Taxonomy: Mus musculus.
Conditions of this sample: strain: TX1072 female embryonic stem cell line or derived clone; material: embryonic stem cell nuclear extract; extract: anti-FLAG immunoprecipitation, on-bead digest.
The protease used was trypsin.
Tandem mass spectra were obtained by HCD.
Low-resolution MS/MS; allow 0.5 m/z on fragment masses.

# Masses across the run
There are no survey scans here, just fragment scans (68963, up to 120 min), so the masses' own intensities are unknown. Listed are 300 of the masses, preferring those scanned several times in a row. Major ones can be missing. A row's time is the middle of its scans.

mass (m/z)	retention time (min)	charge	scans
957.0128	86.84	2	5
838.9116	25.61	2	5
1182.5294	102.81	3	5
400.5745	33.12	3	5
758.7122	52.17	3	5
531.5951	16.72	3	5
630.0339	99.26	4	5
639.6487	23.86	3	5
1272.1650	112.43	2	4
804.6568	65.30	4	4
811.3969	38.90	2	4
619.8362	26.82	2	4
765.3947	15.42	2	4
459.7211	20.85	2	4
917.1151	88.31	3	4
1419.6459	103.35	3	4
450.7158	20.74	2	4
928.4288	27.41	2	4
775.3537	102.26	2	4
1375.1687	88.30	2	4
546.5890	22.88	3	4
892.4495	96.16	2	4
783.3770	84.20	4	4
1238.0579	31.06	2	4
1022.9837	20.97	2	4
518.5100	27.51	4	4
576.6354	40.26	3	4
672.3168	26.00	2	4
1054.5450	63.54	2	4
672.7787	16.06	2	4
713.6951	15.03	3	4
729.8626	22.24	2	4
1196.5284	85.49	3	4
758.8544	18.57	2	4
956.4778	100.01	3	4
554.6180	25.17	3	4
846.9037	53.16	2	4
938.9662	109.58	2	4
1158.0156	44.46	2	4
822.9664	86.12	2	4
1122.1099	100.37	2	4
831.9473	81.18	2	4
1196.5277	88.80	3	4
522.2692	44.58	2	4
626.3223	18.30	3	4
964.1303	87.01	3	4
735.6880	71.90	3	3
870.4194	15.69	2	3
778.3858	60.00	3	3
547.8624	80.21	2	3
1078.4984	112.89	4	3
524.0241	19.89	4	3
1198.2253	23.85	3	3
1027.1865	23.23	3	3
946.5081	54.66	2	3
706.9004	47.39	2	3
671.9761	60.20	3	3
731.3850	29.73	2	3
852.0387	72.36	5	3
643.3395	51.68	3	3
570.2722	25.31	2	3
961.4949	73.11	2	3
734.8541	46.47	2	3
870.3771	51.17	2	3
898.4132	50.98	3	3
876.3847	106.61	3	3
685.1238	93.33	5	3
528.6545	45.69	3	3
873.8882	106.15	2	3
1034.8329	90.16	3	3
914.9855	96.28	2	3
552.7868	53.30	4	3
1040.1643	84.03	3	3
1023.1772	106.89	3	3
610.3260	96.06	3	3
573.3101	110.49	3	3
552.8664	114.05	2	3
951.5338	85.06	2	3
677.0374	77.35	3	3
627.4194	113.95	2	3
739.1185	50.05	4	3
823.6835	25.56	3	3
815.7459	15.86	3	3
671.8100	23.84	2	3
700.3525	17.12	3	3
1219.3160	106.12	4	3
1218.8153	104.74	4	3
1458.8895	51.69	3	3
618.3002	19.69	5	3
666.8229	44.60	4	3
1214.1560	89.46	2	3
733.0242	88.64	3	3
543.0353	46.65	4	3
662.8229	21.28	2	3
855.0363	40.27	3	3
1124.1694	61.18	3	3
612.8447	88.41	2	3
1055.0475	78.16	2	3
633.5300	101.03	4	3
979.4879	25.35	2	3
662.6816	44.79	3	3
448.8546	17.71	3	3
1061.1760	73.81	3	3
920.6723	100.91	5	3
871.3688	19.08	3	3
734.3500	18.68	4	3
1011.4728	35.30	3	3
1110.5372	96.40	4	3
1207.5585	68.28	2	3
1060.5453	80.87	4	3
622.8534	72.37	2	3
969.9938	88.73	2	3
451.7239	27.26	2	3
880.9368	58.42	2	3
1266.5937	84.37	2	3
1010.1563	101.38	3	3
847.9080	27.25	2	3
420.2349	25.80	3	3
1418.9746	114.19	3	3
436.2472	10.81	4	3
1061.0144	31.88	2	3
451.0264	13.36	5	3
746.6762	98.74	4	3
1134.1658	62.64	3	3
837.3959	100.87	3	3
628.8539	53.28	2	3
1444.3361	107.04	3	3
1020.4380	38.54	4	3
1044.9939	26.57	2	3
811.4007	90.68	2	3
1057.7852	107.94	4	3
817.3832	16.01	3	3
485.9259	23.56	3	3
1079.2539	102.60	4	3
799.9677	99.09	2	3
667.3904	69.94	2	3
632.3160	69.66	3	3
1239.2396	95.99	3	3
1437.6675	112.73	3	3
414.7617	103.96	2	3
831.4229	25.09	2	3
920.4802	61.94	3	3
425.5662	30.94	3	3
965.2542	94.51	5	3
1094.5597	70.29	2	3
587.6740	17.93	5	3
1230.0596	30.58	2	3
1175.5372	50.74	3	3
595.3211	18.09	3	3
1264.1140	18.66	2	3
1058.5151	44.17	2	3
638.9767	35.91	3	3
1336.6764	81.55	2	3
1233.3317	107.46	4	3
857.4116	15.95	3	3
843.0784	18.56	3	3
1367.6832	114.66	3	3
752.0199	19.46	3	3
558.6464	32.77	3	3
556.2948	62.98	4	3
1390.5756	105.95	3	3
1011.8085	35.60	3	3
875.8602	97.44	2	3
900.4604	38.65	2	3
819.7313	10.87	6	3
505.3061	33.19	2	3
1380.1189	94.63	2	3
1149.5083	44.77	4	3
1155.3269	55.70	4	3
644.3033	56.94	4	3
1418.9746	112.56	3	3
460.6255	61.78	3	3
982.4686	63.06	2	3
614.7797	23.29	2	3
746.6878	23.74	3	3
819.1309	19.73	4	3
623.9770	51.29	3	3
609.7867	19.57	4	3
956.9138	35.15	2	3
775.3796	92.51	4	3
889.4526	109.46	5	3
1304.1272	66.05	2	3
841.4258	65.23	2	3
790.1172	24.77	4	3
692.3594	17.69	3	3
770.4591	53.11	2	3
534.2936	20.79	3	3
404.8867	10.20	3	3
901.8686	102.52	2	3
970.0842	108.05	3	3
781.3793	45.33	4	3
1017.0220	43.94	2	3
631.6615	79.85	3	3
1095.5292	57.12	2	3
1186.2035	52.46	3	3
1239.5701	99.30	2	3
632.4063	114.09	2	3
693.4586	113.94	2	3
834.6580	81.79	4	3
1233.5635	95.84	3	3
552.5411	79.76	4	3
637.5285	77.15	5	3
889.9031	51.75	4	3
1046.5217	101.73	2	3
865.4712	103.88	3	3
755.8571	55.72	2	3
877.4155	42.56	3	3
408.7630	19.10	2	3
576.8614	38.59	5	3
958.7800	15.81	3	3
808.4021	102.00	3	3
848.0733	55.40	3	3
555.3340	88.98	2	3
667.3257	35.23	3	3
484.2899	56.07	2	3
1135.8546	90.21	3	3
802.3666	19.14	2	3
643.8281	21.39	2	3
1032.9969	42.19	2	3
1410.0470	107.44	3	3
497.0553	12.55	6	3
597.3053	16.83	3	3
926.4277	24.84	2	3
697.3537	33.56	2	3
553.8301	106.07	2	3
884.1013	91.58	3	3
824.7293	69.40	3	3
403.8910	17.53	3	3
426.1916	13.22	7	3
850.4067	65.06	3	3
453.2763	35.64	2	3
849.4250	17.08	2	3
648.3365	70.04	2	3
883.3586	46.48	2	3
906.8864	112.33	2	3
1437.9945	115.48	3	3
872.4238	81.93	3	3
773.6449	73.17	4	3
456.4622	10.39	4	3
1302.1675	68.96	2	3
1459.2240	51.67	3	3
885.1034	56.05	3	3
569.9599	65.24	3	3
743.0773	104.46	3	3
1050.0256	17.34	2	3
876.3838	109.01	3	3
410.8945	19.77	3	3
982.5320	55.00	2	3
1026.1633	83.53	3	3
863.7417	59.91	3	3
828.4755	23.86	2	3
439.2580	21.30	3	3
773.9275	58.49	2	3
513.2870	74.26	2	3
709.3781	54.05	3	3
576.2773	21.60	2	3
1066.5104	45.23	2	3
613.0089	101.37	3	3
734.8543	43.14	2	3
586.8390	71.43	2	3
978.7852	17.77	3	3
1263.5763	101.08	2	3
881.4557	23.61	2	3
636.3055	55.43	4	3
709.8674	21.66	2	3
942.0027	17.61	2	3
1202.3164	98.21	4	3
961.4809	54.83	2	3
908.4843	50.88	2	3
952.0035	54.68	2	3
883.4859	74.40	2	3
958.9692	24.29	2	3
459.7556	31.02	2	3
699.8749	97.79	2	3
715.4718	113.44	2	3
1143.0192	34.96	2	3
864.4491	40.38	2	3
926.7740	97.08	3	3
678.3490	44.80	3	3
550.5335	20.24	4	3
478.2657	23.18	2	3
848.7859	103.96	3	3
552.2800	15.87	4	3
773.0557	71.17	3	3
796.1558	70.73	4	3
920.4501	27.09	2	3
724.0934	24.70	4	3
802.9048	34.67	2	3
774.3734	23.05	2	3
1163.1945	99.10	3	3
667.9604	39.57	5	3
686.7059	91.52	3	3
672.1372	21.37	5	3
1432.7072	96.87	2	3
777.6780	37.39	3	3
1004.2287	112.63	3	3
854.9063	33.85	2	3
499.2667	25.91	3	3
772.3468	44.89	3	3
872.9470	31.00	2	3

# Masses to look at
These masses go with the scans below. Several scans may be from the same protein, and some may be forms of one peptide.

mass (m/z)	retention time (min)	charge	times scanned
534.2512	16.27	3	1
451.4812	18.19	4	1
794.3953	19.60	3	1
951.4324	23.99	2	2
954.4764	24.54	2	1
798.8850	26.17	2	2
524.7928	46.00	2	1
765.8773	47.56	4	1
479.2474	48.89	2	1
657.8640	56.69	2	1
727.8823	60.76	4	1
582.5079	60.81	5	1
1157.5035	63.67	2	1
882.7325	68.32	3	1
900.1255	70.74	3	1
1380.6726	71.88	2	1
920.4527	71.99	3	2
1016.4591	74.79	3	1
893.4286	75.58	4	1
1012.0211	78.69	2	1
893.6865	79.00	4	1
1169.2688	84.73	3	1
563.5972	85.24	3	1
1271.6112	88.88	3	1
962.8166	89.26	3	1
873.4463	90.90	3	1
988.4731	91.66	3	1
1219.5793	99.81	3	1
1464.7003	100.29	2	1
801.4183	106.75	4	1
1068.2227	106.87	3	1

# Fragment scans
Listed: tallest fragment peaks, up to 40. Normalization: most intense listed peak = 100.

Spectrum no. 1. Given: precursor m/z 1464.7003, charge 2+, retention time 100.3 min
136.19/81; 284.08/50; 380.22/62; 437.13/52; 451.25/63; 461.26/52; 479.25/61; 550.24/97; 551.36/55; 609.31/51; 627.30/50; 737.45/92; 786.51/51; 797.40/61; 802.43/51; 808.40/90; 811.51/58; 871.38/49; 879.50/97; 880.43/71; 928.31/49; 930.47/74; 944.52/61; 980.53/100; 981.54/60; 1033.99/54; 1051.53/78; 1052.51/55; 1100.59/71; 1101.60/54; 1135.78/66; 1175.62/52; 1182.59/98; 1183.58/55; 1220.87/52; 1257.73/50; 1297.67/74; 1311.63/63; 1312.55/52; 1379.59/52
Suggested sequence: no peptide assigned

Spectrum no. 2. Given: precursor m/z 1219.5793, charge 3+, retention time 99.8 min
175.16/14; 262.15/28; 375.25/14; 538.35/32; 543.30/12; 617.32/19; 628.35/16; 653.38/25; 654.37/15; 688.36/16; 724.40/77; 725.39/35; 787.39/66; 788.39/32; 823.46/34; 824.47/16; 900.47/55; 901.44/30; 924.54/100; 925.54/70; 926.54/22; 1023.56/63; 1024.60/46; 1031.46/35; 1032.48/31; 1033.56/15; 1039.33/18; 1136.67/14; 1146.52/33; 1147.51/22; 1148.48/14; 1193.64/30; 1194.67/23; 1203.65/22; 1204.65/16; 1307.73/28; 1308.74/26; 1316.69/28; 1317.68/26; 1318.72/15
Suggested sequence: RTDEDAVLMDGLTESDTASVNENGLVTVADYISR
Match confidence: 99%
Marked peaks: 175.16 = y(1); 262.15 = y(2); 375.25 = y(3); 538.35 = y(4); 617.32 = b(5); 653.38 = y(5); 688.36 = b(6); 724.40 = y(6); 725.39 = y(6)+i; 787.39 = b(7); 788.39 = b(7)+i; 823.46 = y(7); 824.47 = y(7)+i; 900.47 = b(8); 901.44 = b(8)+i; 924.54 = y(8); 1023.56 = y(9); 1024.60 = y(9)+i; 1031.46 = b(9); 1136.67 = y(10); 1146.52 = b(10); 1147.51 = b(10)+i; 1193.64 = y(11); 1194.67 = y(11)+i; 1203.65 = b(11); 1204.65 = b(11)+i; 1307.73 = y(12); 1308.74 = y(12)+i; 1316.69 = b(12)

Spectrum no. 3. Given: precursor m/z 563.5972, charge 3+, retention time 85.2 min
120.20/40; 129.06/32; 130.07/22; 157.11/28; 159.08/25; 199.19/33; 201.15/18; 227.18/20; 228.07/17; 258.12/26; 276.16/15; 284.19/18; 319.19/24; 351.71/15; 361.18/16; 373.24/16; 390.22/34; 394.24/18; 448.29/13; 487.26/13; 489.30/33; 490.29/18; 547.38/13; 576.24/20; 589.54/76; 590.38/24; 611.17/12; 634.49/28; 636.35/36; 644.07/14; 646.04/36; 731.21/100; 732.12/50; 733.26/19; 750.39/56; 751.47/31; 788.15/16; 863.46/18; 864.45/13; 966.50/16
Suggested sequence: NGFEQFCINFVNEK
Match confidence: 99%
Marked peaks: 120.20 = imm F; 129.06 = y(1)-18; 258.12 = y(2)-18; 276.16 = y(2); 319.19 = b(3); 373.24 = y(3)-17; 390.22 = y(3); 448.29 = b(4); 489.30 = y(4); 576.24 = b(5); 636.35 = y(5); 750.39 = y(6); 751.47 = y(6)+i; 788.15 = y(13)^2; 863.46 = y(7); 966.50 = y(8)

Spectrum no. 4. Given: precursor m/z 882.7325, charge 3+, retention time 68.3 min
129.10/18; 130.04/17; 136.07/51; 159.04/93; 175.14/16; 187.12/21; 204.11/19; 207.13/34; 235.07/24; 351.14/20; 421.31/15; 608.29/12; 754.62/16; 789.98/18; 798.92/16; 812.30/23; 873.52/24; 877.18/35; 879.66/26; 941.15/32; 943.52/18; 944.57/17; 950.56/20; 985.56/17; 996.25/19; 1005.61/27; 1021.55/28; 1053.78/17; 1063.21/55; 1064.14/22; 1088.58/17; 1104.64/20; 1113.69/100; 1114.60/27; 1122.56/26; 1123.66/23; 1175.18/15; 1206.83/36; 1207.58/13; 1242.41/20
Suggested sequence: YAWTDEEEDANSLTADNLEKFGK
Match confidence: 99%
Marked peaks: 129.10 = y(1)-18; 136.07 = imm Y; 159.04 = imm W; 187.12 = y(2)-17; 204.11 = y(2); 207.13 = a(2); 235.07 = b(2); 351.14 = y(3); 421.31 = b(3); 608.29 = y(5); 754.62 = y(14)^2; 812.30 = y(15)^2; 941.15 = y(17)^2; 950.56 = y(8); 1005.61 = y(18)^2; 1021.55 = y(9); 1063.21 = y(19)^2; 1104.64 = y(20)-18^2 or y(10)-18; 1113.69 = y(20)^2; 1122.56 = y(10); 1123.66 = y(10)+i; 1206.83 = y(21)^2

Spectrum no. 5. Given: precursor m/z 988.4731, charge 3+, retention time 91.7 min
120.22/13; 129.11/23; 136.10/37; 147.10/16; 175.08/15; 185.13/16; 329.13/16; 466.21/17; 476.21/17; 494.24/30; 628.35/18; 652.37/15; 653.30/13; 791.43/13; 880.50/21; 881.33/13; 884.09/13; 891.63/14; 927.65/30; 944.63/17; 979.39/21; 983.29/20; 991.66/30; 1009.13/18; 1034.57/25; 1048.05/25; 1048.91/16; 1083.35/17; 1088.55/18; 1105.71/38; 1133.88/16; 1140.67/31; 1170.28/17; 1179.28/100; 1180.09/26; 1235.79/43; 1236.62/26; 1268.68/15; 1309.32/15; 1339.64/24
Suggested sequence: DSSGFIFDLQSNTVLAQGGTFENMKEK
Match confidence: 99%
Marked peaks: 120.22 = imm F; 129.11 = y(1)-18; 147.10 = y(1); 175.08 = a(2); 185.13 = b(2)-18; 329.13 = b(4)-18; 466.21 = a(5); 476.21 = b(5)-18; 494.24 = b(5); 884.09 = y(16)^2; 927.65 = y(17)^2; 991.66 = y(18)^2; 1048.05 = y(19)^2; 1083.35 = y(9); 1105.71 = y(20)^2; 1140.67 = y(10); 1170.28 = y(21)-18^2; 1179.28 = y(21)^2; 1235.79 = y(22)^2; 1268.68 = y(11); 1309.32 = y(23)^2; 1339.64 = y(12)

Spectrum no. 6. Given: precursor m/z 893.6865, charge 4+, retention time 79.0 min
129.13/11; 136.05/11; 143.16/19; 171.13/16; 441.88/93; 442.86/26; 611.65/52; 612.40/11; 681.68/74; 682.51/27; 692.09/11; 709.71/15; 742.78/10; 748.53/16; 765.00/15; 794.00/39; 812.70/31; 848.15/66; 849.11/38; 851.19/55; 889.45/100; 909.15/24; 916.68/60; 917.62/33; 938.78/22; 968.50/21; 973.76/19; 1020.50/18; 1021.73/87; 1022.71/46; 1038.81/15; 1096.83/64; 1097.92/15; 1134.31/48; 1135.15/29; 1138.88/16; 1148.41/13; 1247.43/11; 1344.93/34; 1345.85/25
Suggested sequence: AVIDLNNRWFNGQPIHAELSPVTDFREACCR
Match confidence: 90%
Marked peaks: 143.16 = a(2); 171.13 = b(2); 612.40 = y(16)^3; 765.00 = b(13)^2; 889.45 = prec-18^4; 938.78 = b(16)^2; 973.76 = y(17)^2 or b(17)^2; 1038.81 = b(18)^2; 1096.83 = y(28)^3; 1138.88 = b(20)^2; 1344.93 = b(24)^2

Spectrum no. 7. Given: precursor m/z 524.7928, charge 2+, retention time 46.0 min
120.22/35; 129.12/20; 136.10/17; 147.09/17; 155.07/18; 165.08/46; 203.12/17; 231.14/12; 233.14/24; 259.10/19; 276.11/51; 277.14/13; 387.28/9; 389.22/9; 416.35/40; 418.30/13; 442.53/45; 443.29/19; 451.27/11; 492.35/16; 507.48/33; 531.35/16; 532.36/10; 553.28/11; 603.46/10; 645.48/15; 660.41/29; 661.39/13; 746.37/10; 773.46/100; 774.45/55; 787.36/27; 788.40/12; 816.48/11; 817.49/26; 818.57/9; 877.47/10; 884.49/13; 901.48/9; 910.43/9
Suggested sequence: KFAGQIQEK
Match confidence: 95%
Marked peaks: 120.22 = imm F; 129.12 = y(1)-18; 147.09 = y(1); 276.11 = y(2) or b(2); 645.48 = y(5) or b(6); 773.46 = y(7); 774.45 = y(7)+i; 884.49 = b(8)-18

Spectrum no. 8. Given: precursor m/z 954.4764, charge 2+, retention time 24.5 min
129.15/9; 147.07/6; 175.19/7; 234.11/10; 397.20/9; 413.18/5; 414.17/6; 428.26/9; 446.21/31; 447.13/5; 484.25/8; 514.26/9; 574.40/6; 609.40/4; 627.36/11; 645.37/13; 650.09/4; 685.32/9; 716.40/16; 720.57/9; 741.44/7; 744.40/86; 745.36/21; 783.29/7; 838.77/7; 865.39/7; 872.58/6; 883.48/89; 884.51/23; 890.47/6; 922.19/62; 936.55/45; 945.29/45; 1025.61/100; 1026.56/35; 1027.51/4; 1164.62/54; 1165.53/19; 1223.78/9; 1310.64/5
Suggested sequence: RSSDQAVPAIPTSNSYSK
Match confidence: 99%
Marked peaks: 129.15 = a(1) or y(1)-18; 147.07 = y(1); 234.11 = y(2); 397.20 = y(3); 428.26 = b(4)-18; 446.21 = b(4); 447.13 = b(4)+i; 484.25 = y(4); 574.40 = b(5); 627.36 = b(6)-18; 645.37 = b(6); 685.32 = y(6); 716.40 = a(7); 744.40 = b(7); 745.36 = b(7)+i; 865.39 = y(8)-18; 883.48 = y(8); 884.51 = y(8)+i; 945.29 = prec-18^2; 1025.61 = b(10); 1026.56 = b(10)+i; 1164.62 = y(11); 1165.53 = y(11)+i; 1223.78 = b(12); 1310.64 = b(13)

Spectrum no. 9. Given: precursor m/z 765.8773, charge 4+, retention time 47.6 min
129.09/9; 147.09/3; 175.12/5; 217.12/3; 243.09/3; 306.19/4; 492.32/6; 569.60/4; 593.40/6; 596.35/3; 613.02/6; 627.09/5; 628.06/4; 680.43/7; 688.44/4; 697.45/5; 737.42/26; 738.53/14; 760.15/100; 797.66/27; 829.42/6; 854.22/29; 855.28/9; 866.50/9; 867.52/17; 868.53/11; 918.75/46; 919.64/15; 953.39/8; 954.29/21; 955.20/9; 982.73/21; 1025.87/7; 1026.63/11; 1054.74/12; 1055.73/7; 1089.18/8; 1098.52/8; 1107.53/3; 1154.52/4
Suggested sequence: SGQERPAPWRESLVLEAGSGSEGSTSVMR
Match confidence: 99%
Marked peaks: 175.12 = y(1); 306.19 = y(2); 492.32 = y(4); 593.40 = y(5); 680.43 = y(6); 737.42 = y(7); 738.53 = y(7)+i; 797.66 = b(14)^2; 854.22 = b(15)^2; 866.50 = y(8); 918.75 = b(16)^2; 953.39 = y(9); 954.29 = b(17)^2; 982.73 = b(18)^2; 1054.74 = b(20)^2; 1089.18 = b(21)-18^2; 1154.52 = y(12)

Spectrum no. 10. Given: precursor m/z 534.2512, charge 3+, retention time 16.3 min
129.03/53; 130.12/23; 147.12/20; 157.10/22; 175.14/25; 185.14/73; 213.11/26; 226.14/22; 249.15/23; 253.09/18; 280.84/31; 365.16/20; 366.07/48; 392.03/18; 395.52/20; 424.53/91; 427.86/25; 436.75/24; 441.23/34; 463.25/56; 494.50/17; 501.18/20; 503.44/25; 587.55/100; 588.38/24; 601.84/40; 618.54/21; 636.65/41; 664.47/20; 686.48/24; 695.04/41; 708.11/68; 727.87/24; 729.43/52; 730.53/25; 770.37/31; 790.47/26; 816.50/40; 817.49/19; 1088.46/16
Suggested sequence: VLDANSCQSELHER
Match confidence: 99%
Marked peaks: 157.10 = y(1)-18; 175.14 = y(1); 185.14 = a(2); 213.11 = b(2); 441.23 = y(3); 501.18 = y(8)^2; 601.84 = y(10)^2; 695.04 = y(12)^2; 770.37 = y(6); 1088.46 = y(9)

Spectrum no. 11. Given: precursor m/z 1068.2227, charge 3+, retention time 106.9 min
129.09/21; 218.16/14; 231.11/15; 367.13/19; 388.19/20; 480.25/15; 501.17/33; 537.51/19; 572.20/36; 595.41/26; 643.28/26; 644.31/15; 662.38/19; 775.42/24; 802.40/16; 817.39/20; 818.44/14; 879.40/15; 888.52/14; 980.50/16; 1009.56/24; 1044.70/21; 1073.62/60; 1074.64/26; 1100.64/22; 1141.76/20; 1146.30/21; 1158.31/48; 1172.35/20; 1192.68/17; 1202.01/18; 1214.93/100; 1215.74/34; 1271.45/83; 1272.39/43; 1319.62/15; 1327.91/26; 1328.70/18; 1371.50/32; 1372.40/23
Suggested sequence: AKDFSLILDDVAITELSFSREYTAAVEAK
Match confidence: 90%
Marked peaks: 129.09 = y(1)-18; 218.16 = y(2); 388.19 = b(7)^2; 662.38 = b(6); 775.42 = b(7); 888.52 = b(8); 1044.70 = y(28)^3; 1100.64 = y(20)^2 or b(10)-18; 1158.31 = y(21)^2; 1214.93 = y(22)^2; 1271.45 = y(23)^2; 1327.91 = y(24)^2; 1371.50 = y(25)^2 or y(12)

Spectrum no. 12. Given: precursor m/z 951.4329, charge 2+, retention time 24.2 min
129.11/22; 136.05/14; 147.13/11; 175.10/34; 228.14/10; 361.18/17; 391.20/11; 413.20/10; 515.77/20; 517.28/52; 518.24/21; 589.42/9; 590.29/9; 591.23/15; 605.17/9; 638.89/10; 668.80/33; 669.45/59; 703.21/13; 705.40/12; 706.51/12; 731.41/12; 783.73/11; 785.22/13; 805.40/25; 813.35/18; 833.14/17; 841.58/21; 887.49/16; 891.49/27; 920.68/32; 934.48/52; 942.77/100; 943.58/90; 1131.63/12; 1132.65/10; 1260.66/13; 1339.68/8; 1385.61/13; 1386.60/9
Suggested sequence: no confident match

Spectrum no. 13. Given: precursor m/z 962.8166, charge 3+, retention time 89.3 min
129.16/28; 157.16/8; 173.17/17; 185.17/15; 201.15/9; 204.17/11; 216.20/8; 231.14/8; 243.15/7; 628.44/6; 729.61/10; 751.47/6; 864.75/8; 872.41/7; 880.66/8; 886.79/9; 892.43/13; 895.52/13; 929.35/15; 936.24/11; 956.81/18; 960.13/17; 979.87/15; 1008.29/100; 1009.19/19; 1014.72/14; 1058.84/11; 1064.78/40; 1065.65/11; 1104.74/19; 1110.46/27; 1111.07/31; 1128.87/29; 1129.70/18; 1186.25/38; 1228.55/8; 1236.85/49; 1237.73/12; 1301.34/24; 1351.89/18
Suggested sequence: IATETDQIGTEIIEELGEQRDQLER
Match confidence: 90%
Marked peaks: 185.17 = b(2); 751.47 = y(12)^2; 864.75 = y(14)^2; 872.41 = b(8); 929.35 = b(9) or y(15)^2; 956.81 = prec-18^3; 979.87 = y(16)^2; 1008.29 = y(17)^2; 1064.78 = y(18)^2; 1128.87 = y(19)^2; 1186.25 = y(20)^2; 1236.85 = y(21)^2; 1301.34 = y(22)^2; 1351.89 = y(23)^2

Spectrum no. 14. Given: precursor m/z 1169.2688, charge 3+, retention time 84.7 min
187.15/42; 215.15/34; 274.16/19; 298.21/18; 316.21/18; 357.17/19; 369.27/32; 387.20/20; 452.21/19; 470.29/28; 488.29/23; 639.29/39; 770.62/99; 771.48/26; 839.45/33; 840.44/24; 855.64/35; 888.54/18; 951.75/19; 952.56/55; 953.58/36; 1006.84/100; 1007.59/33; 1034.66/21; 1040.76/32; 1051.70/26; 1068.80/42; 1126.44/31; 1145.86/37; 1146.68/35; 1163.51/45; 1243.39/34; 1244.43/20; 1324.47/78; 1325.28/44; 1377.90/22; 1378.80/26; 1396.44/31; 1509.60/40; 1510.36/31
Suggested sequence: TITATPEGSPEAVDLSLIGLPPPMSQ[+0.9840]RPGSASATR
Match confidence: 35%
Marked peaks: 187.15 = a(2); 215.15 = b(2); 298.21 = b(3)-18; 316.21 = b(3); 369.27 = b(4)-18; 387.20 = b(4); 452.21 = y(9)^2; 470.29 = b(5)-18; 488.29 = b(5); 855.64 = y(17)^2; 1006.84 = y(30)^3; 1034.66 = y(31)-18^3; 1040.76 = y(31)^3; 1068.80 = y(21)^2; 1126.44 = y(22)^2; 1163.51 = prec-18^3; 1324.47 = y(26)^2; 1396.44 = y(28)^2; 1509.60 = y(30)^2

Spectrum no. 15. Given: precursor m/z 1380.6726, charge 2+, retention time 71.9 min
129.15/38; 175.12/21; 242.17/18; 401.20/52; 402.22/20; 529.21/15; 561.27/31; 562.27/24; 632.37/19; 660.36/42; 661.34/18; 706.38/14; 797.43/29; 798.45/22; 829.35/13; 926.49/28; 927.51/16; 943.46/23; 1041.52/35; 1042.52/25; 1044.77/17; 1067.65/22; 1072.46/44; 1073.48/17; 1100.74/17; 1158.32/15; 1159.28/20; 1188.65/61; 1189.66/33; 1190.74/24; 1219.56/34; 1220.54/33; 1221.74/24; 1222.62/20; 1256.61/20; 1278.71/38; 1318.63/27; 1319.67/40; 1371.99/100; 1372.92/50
Suggested sequence: GFIKDVHEDSLTVVFENNWQPER isolated at M+1
Match confidence: 45%
Other contenders: GFIKDVHEDSLTVVFEN[+0.9840]NWQPER 20%
Marked peaks (best match): 175.12 = y(1); 401.20 = y(3); 529.21 = y(4); 561.27 = b(5); 632.37 = a(6); 660.36 = b(6); 661.34 = b(6)+i; 797.43 = b(7); 829.35 = y(6); 926.49 = b(8); 927.51 = b(8)+i; 943.46 = y(7); 1041.52 = b(9); 1042.52 = b(9)+i; 1072.46 = y(8); 1073.48 = y(8)+i; 1219.56 = y(9); 1318.63 = y(10); 1371.99 = prec-17^2

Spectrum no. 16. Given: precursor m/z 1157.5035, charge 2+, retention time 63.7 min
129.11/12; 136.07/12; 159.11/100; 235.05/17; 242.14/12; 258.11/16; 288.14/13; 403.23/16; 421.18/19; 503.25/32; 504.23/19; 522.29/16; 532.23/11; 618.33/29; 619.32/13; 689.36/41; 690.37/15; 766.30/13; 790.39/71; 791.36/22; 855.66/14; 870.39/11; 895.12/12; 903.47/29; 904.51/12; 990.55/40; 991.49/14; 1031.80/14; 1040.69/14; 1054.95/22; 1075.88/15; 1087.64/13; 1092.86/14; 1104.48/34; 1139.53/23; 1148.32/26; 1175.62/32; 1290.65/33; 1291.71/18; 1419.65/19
Compared with scan 4, this peptide measures about 332.18 Da lighter. Shared peaks include scan 4's b(2) and b(3). Moved by the same mass, divided by the ion's charge: that scan's y(8) to 618.33 (y(5) here), y(9) to 689.36 (y(6) here), y(10) to 790.39 (y(7) here), y(21)^2 to 1040.69 (y(18)^2 here).
Suggested sequence: YAWTDEEEDANSLTADNLEK
Match confidence: 99%
Marked peaks: 129.11 = y(1)-18; 159.11 = imm W; 235.05 = b(2); 258.11 = y(2)-18; 403.23 = b(3)-18; 421.18 = b(3); 503.25 = y(4); 522.29 = b(4); 618.33 = y(5); 689.36 = y(6); 690.37 = y(6)+i; 766.30 = b(6); 790.39 = y(7); 791.36 = y(7)+i; 903.47 = y(8); 904.51 = y(8)+i; 990.55 = y(9); 991.49 = y(9)+i; 1040.69 = y(18)^2; 1075.88 = y(19)^2; 1104.48 = y(10); 1139.53 = b(9); 1148.32 = prec-18^2; 1175.62 = y(11); 1290.65 = y(12); 1291.71 = y(12)+i; 1419.65 = y(13)

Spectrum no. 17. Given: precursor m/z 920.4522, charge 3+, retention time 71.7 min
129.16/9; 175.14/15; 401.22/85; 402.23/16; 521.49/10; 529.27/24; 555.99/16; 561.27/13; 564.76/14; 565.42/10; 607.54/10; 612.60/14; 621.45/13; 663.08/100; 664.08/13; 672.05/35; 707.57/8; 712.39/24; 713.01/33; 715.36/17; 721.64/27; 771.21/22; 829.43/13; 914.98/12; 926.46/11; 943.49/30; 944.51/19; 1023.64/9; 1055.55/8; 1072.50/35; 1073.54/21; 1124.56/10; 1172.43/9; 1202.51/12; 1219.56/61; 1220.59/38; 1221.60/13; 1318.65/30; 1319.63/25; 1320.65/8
Suggested sequence: GFIKDVHEDSLTVVFENNWQPER
Match confidence: 99%
Marked peaks: 175.14 = y(1); 401.22 = y(3); 402.23 = y(3)+i; 521.49 = b(9)^2; 529.27 = y(4); 561.27 = b(5); 564.76 = b(10)^2; 612.60 = b(11)-18^2; 621.45 = b(11)^2; 663.08 = b(12)-18^2; 672.05 = b(12)^2; 712.39 = b(13)-18^2; 715.36 = y(5); 721.64 = b(13)^2; 771.21 = b(14)^2; 829.43 = y(6); 926.46 = b(8); 943.49 = y(7); 944.51 = y(7)+i; 1055.55 = y(8)-17; 1072.50 = y(8); 1073.54 = y(8)+i; 1202.51 = y(9)-17; 1219.56 = y(9); 1220.59 = y(9)+i; 1318.65 = y(10); 1319.63 = y(10)+i

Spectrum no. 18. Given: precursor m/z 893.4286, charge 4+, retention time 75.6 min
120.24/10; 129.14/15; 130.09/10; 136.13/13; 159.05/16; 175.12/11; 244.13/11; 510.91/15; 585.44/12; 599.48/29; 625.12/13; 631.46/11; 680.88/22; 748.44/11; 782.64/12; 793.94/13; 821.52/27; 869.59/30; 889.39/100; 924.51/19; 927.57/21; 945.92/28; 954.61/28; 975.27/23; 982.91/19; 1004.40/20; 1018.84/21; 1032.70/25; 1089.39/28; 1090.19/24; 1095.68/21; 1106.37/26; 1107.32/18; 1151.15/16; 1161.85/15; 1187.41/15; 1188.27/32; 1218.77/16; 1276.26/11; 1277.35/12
Suggested sequence: TREMEQNNGHYFDTAIVNSDLDKAYQELLR
Match confidence: 99%
Marked peaks: 120.24 = imm F; 136.13 = imm Y; 175.12 = y(1); 510.91 = y(8)^2; 599.48 = b(10)^2; 625.12 = y(10)^2; 680.88 = b(11)^2; 821.52 = y(6); 924.51 = y(16)^2; 954.61 = b(16)^2; 975.27 = y(17)^2; 1004.40 = b(17)^2; 1018.84 = y(26)^3; 1032.70 = y(18)^2; 1106.37 = y(19)^2; 1161.85 = b(20)^2; 1187.41 = y(20)^2; 1218.77 = b(21)^2; 1276.26 = b(22)^2

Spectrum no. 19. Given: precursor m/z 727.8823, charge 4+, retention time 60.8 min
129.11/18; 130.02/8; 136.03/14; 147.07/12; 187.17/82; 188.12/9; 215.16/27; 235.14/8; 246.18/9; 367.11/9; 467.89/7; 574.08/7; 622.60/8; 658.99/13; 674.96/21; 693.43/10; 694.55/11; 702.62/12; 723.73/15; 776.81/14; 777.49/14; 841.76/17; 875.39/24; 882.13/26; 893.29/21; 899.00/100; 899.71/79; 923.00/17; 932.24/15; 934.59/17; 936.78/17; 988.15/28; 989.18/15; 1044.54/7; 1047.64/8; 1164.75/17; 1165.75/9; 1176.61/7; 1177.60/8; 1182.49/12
Suggested sequence: TLATGHPKKPDMPNMLEILKDMNSVK
Match confidence: 99%
Marked peaks: 129.11 = y(1)-18; 147.07 = y(1); 187.17 = a(2); 215.16 = b(2); 246.18 = y(2); 574.08 = b(11)^2; 658.99 = y(17)^3 or b(18)^3; 693.43 = y(6); 723.73 = prec-18^4; 776.81 = y(20)^3; 841.76 = y(22)^3; 875.39 = y(23)^3; 882.13 = y(15)^2; 899.00 = y(24)^3; 934.59 = y(8) or b(9); 936.78 = y(25)^3; 988.15 = y(17)^2 or b(18)^2; 1044.54 = b(19)^2; 1047.64 = y(9); 1164.75 = y(20)^2; 1176.61 = y(10)

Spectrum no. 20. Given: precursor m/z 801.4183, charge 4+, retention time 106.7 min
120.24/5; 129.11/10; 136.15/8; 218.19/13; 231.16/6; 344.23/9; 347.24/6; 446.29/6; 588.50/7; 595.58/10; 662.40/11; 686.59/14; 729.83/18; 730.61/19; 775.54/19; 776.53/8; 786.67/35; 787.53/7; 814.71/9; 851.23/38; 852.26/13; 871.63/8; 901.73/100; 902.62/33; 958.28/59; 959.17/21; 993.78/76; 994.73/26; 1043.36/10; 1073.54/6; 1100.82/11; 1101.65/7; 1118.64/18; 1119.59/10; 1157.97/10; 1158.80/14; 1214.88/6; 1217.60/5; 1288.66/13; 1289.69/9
Same neutral mass as scan 11, at another charge and at about the same time. Recurring here: scan 11's b(6), b(7), y(2), y(21)^2 and y(22)^2.
Suggested sequence: AKDFSLILDDVAITELSFSREYTAAVEAK
Match confidence: 99%
Marked peaks: 120.24 = imm F; 129.11 = y(1)-18; 136.15 = imm Y; 218.19 = y(2); 347.24 = y(3); 446.29 = y(4); 588.50 = y(6); 662.40 = b(6); 686.59 = y(12)^2; 729.83 = y(13)^2; 775.54 = b(7); 776.53 = b(7)+i; 786.67 = y(14)^2; 851.23 = y(15)^2; 871.63 = b(8)-17; 901.73 = y(16)^2; 958.28 = y(17)^2; 993.78 = y(18)^2; 1043.36 = y(19)^2; 1100.82 = y(20)^2; 1118.64 = b(10); 1157.97 = y(21)^2; 1214.88 = y(22)^2; 1217.60 = b(11); 1288.66 = b(12); 1289.69 = b(12)+i

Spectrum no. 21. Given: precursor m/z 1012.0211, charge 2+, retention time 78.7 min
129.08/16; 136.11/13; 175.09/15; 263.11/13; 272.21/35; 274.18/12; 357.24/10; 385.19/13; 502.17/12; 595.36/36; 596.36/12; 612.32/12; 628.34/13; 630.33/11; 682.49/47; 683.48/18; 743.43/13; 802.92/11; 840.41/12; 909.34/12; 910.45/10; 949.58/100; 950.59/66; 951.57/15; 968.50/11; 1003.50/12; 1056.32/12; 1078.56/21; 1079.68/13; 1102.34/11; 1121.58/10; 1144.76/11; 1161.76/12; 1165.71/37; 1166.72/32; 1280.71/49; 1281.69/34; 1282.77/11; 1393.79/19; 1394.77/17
Suggested sequence: GLGESDALDSEPAVSPLLPR
Match confidence: 99%
Marked peaks: 175.09 = y(1); 272.21 = y(2); 357.24 = b(4); 385.19 = y(3); 595.36 = y(5); 596.36 = y(5)+i; 612.32 = b(7)-18; 630.33 = b(7); 682.49 = y(6); 683.48 = y(6)+i; 743.43 = b(8); 840.41 = b(9)-18; 949.58 = y(9); 950.59 = y(9)+i; 1078.56 = y(10); 1079.68 = y(10)+i; 1165.71 = y(11); 1166.72 = y(11)+i; 1280.71 = y(12); 1281.69 = y(12)+i; 1393.79 = y(13); 1394.77 = y(13)+i

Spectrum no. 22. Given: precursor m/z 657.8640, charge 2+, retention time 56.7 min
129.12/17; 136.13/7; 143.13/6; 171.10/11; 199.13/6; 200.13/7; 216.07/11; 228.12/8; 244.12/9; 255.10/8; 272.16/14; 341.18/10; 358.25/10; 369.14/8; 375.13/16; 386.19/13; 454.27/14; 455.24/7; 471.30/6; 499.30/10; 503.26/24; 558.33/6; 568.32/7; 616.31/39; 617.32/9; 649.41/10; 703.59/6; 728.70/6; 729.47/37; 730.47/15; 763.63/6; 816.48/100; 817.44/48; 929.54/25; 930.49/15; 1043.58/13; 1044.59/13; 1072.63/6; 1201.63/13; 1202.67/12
Suggested sequence: IGTNLSLIQCPR
Match confidence: 99%
Marked peaks: 143.13 = a(2); 171.10 = b(2); 244.12 = a(3); 272.16 = y(2) or b(3); 358.25 = a(4); 369.14 = b(4)-17; 375.13 = y(3); 386.19 = b(4); 471.30 = a(5); 499.30 = b(5); 503.26 = y(4); 558.33 = a(6); 568.32 = b(6)-18; 616.31 = y(5); 617.32 = y(5)+i; 729.47 = y(6); 730.47 = y(6)+i; 816.48 = y(7); 817.44 = y(7)+i; 929.54 = y(8); 930.49 = y(8)+i; 1043.58 = y(9) or b(10); 1201.63 = y(11); 1202.67 = y(11)+i

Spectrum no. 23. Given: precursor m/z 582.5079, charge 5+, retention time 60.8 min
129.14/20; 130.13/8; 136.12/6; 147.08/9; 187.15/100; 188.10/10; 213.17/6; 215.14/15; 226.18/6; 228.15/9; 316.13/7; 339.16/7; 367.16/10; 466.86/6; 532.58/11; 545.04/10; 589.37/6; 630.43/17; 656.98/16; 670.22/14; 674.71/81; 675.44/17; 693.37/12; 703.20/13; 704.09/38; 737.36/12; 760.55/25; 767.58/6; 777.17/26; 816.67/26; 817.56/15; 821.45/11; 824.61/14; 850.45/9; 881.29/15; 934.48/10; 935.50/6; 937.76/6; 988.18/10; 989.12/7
Same neutral mass as scan 19, at another charge and at about the same time. Shared peaks include scan 19's b(2), y(1) and y(6).
Suggested sequence: TLATGHPKKPDMPNMLEILKDMNSVK
Match confidence: 90%
Marked peaks: 129.14 = y(1)-18; 147.08 = y(1); 187.15 = a(2); 215.14 = b(2); 228.15 = y(2)-18; 316.13 = y(3)-17; 693.37 = y(6); 816.67 = y(14)^2; 821.45 = y(7); 934.48 = y(8); 935.50 = y(8)+i; 988.18 = y(17)^2 or b(18)^2

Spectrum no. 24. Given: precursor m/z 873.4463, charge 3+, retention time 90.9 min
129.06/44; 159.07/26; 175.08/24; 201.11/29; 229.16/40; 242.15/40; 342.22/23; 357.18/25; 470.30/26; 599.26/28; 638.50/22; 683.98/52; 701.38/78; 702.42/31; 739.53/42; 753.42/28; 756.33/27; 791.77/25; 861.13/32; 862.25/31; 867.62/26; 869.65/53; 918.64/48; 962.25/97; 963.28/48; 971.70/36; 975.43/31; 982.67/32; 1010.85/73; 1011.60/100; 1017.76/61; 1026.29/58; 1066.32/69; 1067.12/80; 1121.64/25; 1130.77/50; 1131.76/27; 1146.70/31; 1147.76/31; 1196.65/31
Suggested sequence: LDLQQGQDLLQGLSKLS[+79.9663]PSTSGPR
Match confidence: 90%
Other contenders: LDLQQGQDLLQGLS[+79.9663]KLSPSTSGPR 5%
Marked peaks (best match): 175.08 = y(1); 201.11 = a(2); 229.16 = b(2); 342.22 = b(3); 470.30 = b(4); 599.26 = y(11)^2; 638.50 = b(6)-17; 683.98 = y(13)^2; 701.38 = y(7); 702.42 = y(7)+i; 861.13 = y(16)^2; 869.65 = y(17)-98^2; 918.64 = y(17)^2; 962.25 = y(19)-98^2; 982.67 = y(18)^2; 1010.85 = y(19)^2; 1026.29 = y(20)-98^2; 1146.70 = y(22)-98^2; 1196.65 = y(11)

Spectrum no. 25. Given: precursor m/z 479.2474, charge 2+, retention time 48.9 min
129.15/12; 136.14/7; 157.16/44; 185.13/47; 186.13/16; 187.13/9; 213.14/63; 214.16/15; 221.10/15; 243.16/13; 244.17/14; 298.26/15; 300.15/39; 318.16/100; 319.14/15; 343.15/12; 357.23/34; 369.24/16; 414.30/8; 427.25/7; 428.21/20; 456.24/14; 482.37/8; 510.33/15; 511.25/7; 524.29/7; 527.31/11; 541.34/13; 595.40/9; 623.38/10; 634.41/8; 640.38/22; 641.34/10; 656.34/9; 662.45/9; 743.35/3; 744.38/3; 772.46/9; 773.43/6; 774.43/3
Suggested sequence: ALIENVPDS
Match confidence: 99%
Marked peaks: 157.16 = a(2); 185.13 = b(2); 221.10 = y(2); 298.26 = b(3); 300.15 = y(3)-18; 318.16 = y(3); 427.25 = b(4); 524.29 = b(5)-17; 541.34 = b(5); 623.38 = b(6)-17; 640.38 = b(6); 641.34 = b(6)+i

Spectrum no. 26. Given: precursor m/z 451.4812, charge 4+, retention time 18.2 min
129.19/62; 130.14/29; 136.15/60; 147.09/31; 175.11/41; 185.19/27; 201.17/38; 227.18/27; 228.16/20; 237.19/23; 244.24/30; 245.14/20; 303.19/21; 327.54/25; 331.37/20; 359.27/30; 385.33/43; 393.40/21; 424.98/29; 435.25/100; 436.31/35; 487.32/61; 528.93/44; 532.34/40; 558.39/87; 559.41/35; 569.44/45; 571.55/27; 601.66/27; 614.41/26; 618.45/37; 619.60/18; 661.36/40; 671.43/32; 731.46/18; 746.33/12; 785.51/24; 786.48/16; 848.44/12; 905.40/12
Suggested sequence: YRDPEEDLNLASRPK
Match confidence: 99%
Marked peaks: 129.19 = y(1)-18; 136.15 = imm Y; 147.09 = y(1); 227.18 = y(2)-17; 244.24 = y(2); 303.19 = b(2)-17; 331.37 = b(5)^2; 393.40 = y(7)^2; 424.98 = y(11)^3; 435.25 = b(3); 436.31 = b(3)+i; 487.32 = y(4); 532.34 = b(4); 558.39 = y(5); 559.41 = y(5)+i; 614.41 = b(10)-18^2; 661.36 = b(5); 671.43 = y(6); 785.51 = y(7); 786.48 = y(7)+i; 905.40 = b(7)

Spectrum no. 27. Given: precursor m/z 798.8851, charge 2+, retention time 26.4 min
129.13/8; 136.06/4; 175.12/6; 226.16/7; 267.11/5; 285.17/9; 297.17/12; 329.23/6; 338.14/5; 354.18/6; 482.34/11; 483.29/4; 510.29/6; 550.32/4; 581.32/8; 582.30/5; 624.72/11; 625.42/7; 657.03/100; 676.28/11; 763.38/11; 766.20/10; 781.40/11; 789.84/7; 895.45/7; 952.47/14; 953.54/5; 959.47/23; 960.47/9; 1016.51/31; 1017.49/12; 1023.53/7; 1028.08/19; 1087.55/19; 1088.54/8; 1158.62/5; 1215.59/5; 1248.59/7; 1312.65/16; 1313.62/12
Suggested sequence: VGQPGAAGPVSPM[+15.9949]CPGR
Match confidence: 99%
Marked peaks: 129.13 = a(2); 175.12 = y(1); 267.11 = b(3)-18; 285.17 = b(3); 329.23 = y(3); 354.18 = a(4); 482.34 = a(6); 510.29 = b(6); 581.32 = b(7); 657.03 = y(14)^2; 676.28 = y(6); 763.38 = y(7); 789.84 = prec-18^2; 959.47 = y(9); 960.47 = y(9)+i; 1016.51 = y(10); 1017.49 = y(10)+i; 1087.55 = y(11); 1088.54 = y(11)+i; 1158.62 = y(12); 1215.59 = y(13); 1312.65 = y(14); 1313.62 = y(14)+i

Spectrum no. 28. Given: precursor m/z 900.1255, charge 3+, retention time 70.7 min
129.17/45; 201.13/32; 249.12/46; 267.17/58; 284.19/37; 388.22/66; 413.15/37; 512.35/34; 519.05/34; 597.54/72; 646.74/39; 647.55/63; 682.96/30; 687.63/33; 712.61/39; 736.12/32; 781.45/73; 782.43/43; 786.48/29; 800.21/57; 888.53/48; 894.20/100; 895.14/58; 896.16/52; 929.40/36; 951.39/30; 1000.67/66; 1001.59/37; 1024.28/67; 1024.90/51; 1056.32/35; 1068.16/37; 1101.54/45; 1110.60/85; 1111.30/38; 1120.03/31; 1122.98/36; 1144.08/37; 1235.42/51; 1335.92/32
Suggested sequence: EVTEEEAERFIHQVNQAAVTIQR isolated at M+1
Match confidence: 50%
Marked peaks: 201.13 = a(2); 647.55 = b(16)^3; 682.96 = y(12)^2; 687.63 = y(6); 736.12 = b(12)^2; 800.21 = b(13)^2; 1000.67 = y(9); 1001.59 = y(9)+i; 1120.03 = y(19)^2; 1235.42 = y(21)^2

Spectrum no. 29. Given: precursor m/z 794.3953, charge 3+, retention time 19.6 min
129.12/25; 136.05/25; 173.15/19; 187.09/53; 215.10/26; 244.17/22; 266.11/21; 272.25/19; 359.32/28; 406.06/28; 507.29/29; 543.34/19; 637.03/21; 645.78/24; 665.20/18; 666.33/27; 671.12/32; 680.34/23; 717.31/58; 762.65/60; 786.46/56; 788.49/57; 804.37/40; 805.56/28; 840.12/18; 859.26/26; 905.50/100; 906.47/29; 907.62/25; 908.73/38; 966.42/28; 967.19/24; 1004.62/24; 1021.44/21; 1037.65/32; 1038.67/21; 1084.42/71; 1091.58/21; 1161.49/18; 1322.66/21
Suggested sequence: TLGESGVKQDSSTSVTSPVETSGK
Match confidence: 90%
Marked peaks: 129.12 = y(1)-18; 187.09 = a(2); 215.10 = b(2); 244.17 = a(3); 272.25 = b(3); 359.32 = y(7)^2; 637.03 = b(13)-18^2; 645.78 = b(13)^2; 680.34 = b(14)-18^2; 717.31 = y(7); 788.49 = prec-18^3; 804.37 = y(8); 905.50 = y(9); 906.47 = y(9)+i; 1004.62 = y(10); 1084.42 = y(22)^2 or b(11)-18; 1091.58 = y(11)

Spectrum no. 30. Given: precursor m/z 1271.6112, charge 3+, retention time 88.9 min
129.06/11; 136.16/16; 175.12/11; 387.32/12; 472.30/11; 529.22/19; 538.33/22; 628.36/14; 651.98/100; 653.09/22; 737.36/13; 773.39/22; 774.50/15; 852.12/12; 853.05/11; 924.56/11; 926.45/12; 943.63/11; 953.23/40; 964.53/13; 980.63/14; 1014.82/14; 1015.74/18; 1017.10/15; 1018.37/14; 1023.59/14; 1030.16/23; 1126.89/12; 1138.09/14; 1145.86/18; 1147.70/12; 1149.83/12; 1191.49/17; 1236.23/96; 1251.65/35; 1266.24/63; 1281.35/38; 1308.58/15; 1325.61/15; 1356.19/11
Compared with scan 2, this peptide measures about 156.10 Da heavier. Shared peaks include scan 2's y(1), y(4), y(8) and y(9). Shifted by that mass: scan 2's b(5) to 773.39 (b(6) here), b(7) to 943.63 (b(8) here).
Suggested sequence: RRTDEDAVLMDGLTESDTASVNENGLVTVADYISR
Match confidence: 90%
Marked peaks: 129.06 = a(1); 136.16 = imm Y; 175.12 = y(1); 387.32 = b(6)^2; 472.30 = b(8)^2; 529.22 = b(4); 538.33 = y(4); 651.98 = b(11)^2; 737.36 = b(13)^2; 773.39 = b(6); 852.12 = b(15)^2; 924.56 = y(8); 926.45 = b(8)-17; 943.63 = b(8); 953.23 = b(17)^2; 1023.59 = y(9); 1030.16 = b(19)-18^2

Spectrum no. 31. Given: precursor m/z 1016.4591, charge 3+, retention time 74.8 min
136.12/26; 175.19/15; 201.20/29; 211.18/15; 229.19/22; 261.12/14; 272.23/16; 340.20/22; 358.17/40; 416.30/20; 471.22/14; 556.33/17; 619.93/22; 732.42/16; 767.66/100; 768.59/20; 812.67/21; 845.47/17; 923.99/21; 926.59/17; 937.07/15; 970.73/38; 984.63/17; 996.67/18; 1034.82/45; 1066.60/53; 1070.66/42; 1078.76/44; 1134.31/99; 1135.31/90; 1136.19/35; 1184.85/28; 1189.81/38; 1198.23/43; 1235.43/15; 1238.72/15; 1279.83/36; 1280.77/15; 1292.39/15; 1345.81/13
Suggested sequence: EVEMYQGAAQYEN[+0.9840]PPHIYALADSMYR
Match confidence: 45%
Other contenders: EVEMYQGAAQ[+0.9840]YENPPHIYALADSMYR 35%
Marked peaks (best match): 136.12 = imm Y; 175.19 = y(1); 201.20 = a(2); 211.18 = b(2)-18; 229.19 = b(2); 340.20 = b(3)-18; 358.17 = b(3); 471.22 = b(4)-18; 556.33 = y(4); 767.66 = y(13)^2; 926.59 = y(8); 1034.82 = y(17)^2; 1070.66 = y(18)^2; 1134.31 = y(20)^2; 1279.83 = y(22)^2; 1345.81 = y(23)^2

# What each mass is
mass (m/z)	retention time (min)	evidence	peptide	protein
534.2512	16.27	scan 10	VLDANSCQSELHER	Mark2
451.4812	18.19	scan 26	YRDPEEDLNLASRPK	Gprasp2
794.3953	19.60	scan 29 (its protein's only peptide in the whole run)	TLGESGVKQDSSTSVTSPVETSGK	Nktr (rests on one peptide)
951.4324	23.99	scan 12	unknown	-
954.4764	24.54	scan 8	RSSDQAVPAIPTSNSYSK	Mark2
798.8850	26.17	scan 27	VGQPGAAGPVSPM[+15.9949]CPGR	Ahsg
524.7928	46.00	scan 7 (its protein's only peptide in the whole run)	KFAGQIQEK	Fam83a (rests on one peptide)
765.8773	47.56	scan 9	SGQERPAPWRESLVLEAGSGSEGSTSVMR	Cep131
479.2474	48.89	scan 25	ALIENVPDS	Mtfr1
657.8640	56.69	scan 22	IGTNLSLIQCPR	Mtfr1
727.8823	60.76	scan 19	TLATGHPKKPDMPNMLEILKDMNSVK	Mtfr1
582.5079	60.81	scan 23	TLATGHPKKPDMPNMLEILKDMNSVK	Mtfr1
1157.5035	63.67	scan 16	YAWTDEEEDANSLTADNLEK	Cep131
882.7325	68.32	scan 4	YAWTDEEEDANSLTADNLEKFGK	Cep131
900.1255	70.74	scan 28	EVTEEEAERFIHQVNQAAVTIQR isolated at M+1 (uncertain)	Cep131, if the peptide is right
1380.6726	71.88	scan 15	GFIKDVHEDSLTVVFENNWQPER isolated at M+1 (only a guess)	Fxr1, if the peptide is right
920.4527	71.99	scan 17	GFIKDVHEDSLTVVFENNWQPER	Fxr1
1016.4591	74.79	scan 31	EVEMYQGAAQYEN[+0.9840]PPHIYALADSMYR (only a guess)	Myo1e, if the peptide is right
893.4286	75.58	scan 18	TREMEQNNGHYFDTAIVNSDLDKAYQELLR	Pals1
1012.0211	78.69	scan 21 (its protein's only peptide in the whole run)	GLGESDALDSEPAVSPLLPR	Abl1 (rests on one peptide)
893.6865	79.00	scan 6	AVIDLNNRWFNGQPIHAELSPVTDFREACCR	U2af1
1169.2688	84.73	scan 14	TITATPEGSPEAVDLSLIGLPPPMSQ[+0.9840]RPGSASATR (only a guess)	Cep131, if the peptide is right
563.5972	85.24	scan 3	NGFEQFCINFVNEK	Myo1e (or a close relative)
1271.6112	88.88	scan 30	RRTDEDAVLMDGLTESDTASVNENGLVTVADYISR	a variant or close relative of Fxr1
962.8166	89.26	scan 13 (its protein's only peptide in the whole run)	IATETDQIGTEIIEELGEQRDQLER	Vti1b (rests on one peptide)
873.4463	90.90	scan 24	LDLQQGQDLLQGLSKLS[+79.9663]PSTSGPR (site uncertain)	Mov10
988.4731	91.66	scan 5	DSSGFIFDLQSNTVLAQGGTFENMKEK	Spats2
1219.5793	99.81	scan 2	RTDEDAVLMDGLTESDTASVNENGLVTVADYISR	a variant or close relative of Fxr1
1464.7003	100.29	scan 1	unknown	-
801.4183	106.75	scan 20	AKDFSLILDDVAITELSFSREYTAAVEAK	Phb2
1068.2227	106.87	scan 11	AKDFSLILDDVAITELSFSREYTAAVEAK	Phb2

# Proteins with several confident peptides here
- Scans 2, 17 and 30: 3 peptides of RNA-binding protein FXR1 (Fxr1, Q61584) or of its close relatives. Scan 15 may belong here too.
- Scans 4, 9 and 16: 3 peptides of Centrosomal protein of 131 kDa (Cep131, Q62036). These scans cover residues 470-492 and 524-552 of its 1060 residues. Scans 14 and 28 may belong here too.
- Scans 8 and 10: 2 peptides of Serine/threonine-protein kinase MARK2 (Mark2, Q05512). These scans cover residues 407-424 and 705-718 of its 776 residues.
- Scans 19, 22, 23 and 25: 3 peptides of Mitochondrial fission regulator 1 (Mtfr1, Q99MB2). These scans cover residues 40-51, 222-247 and 320-328 of its 328 residues.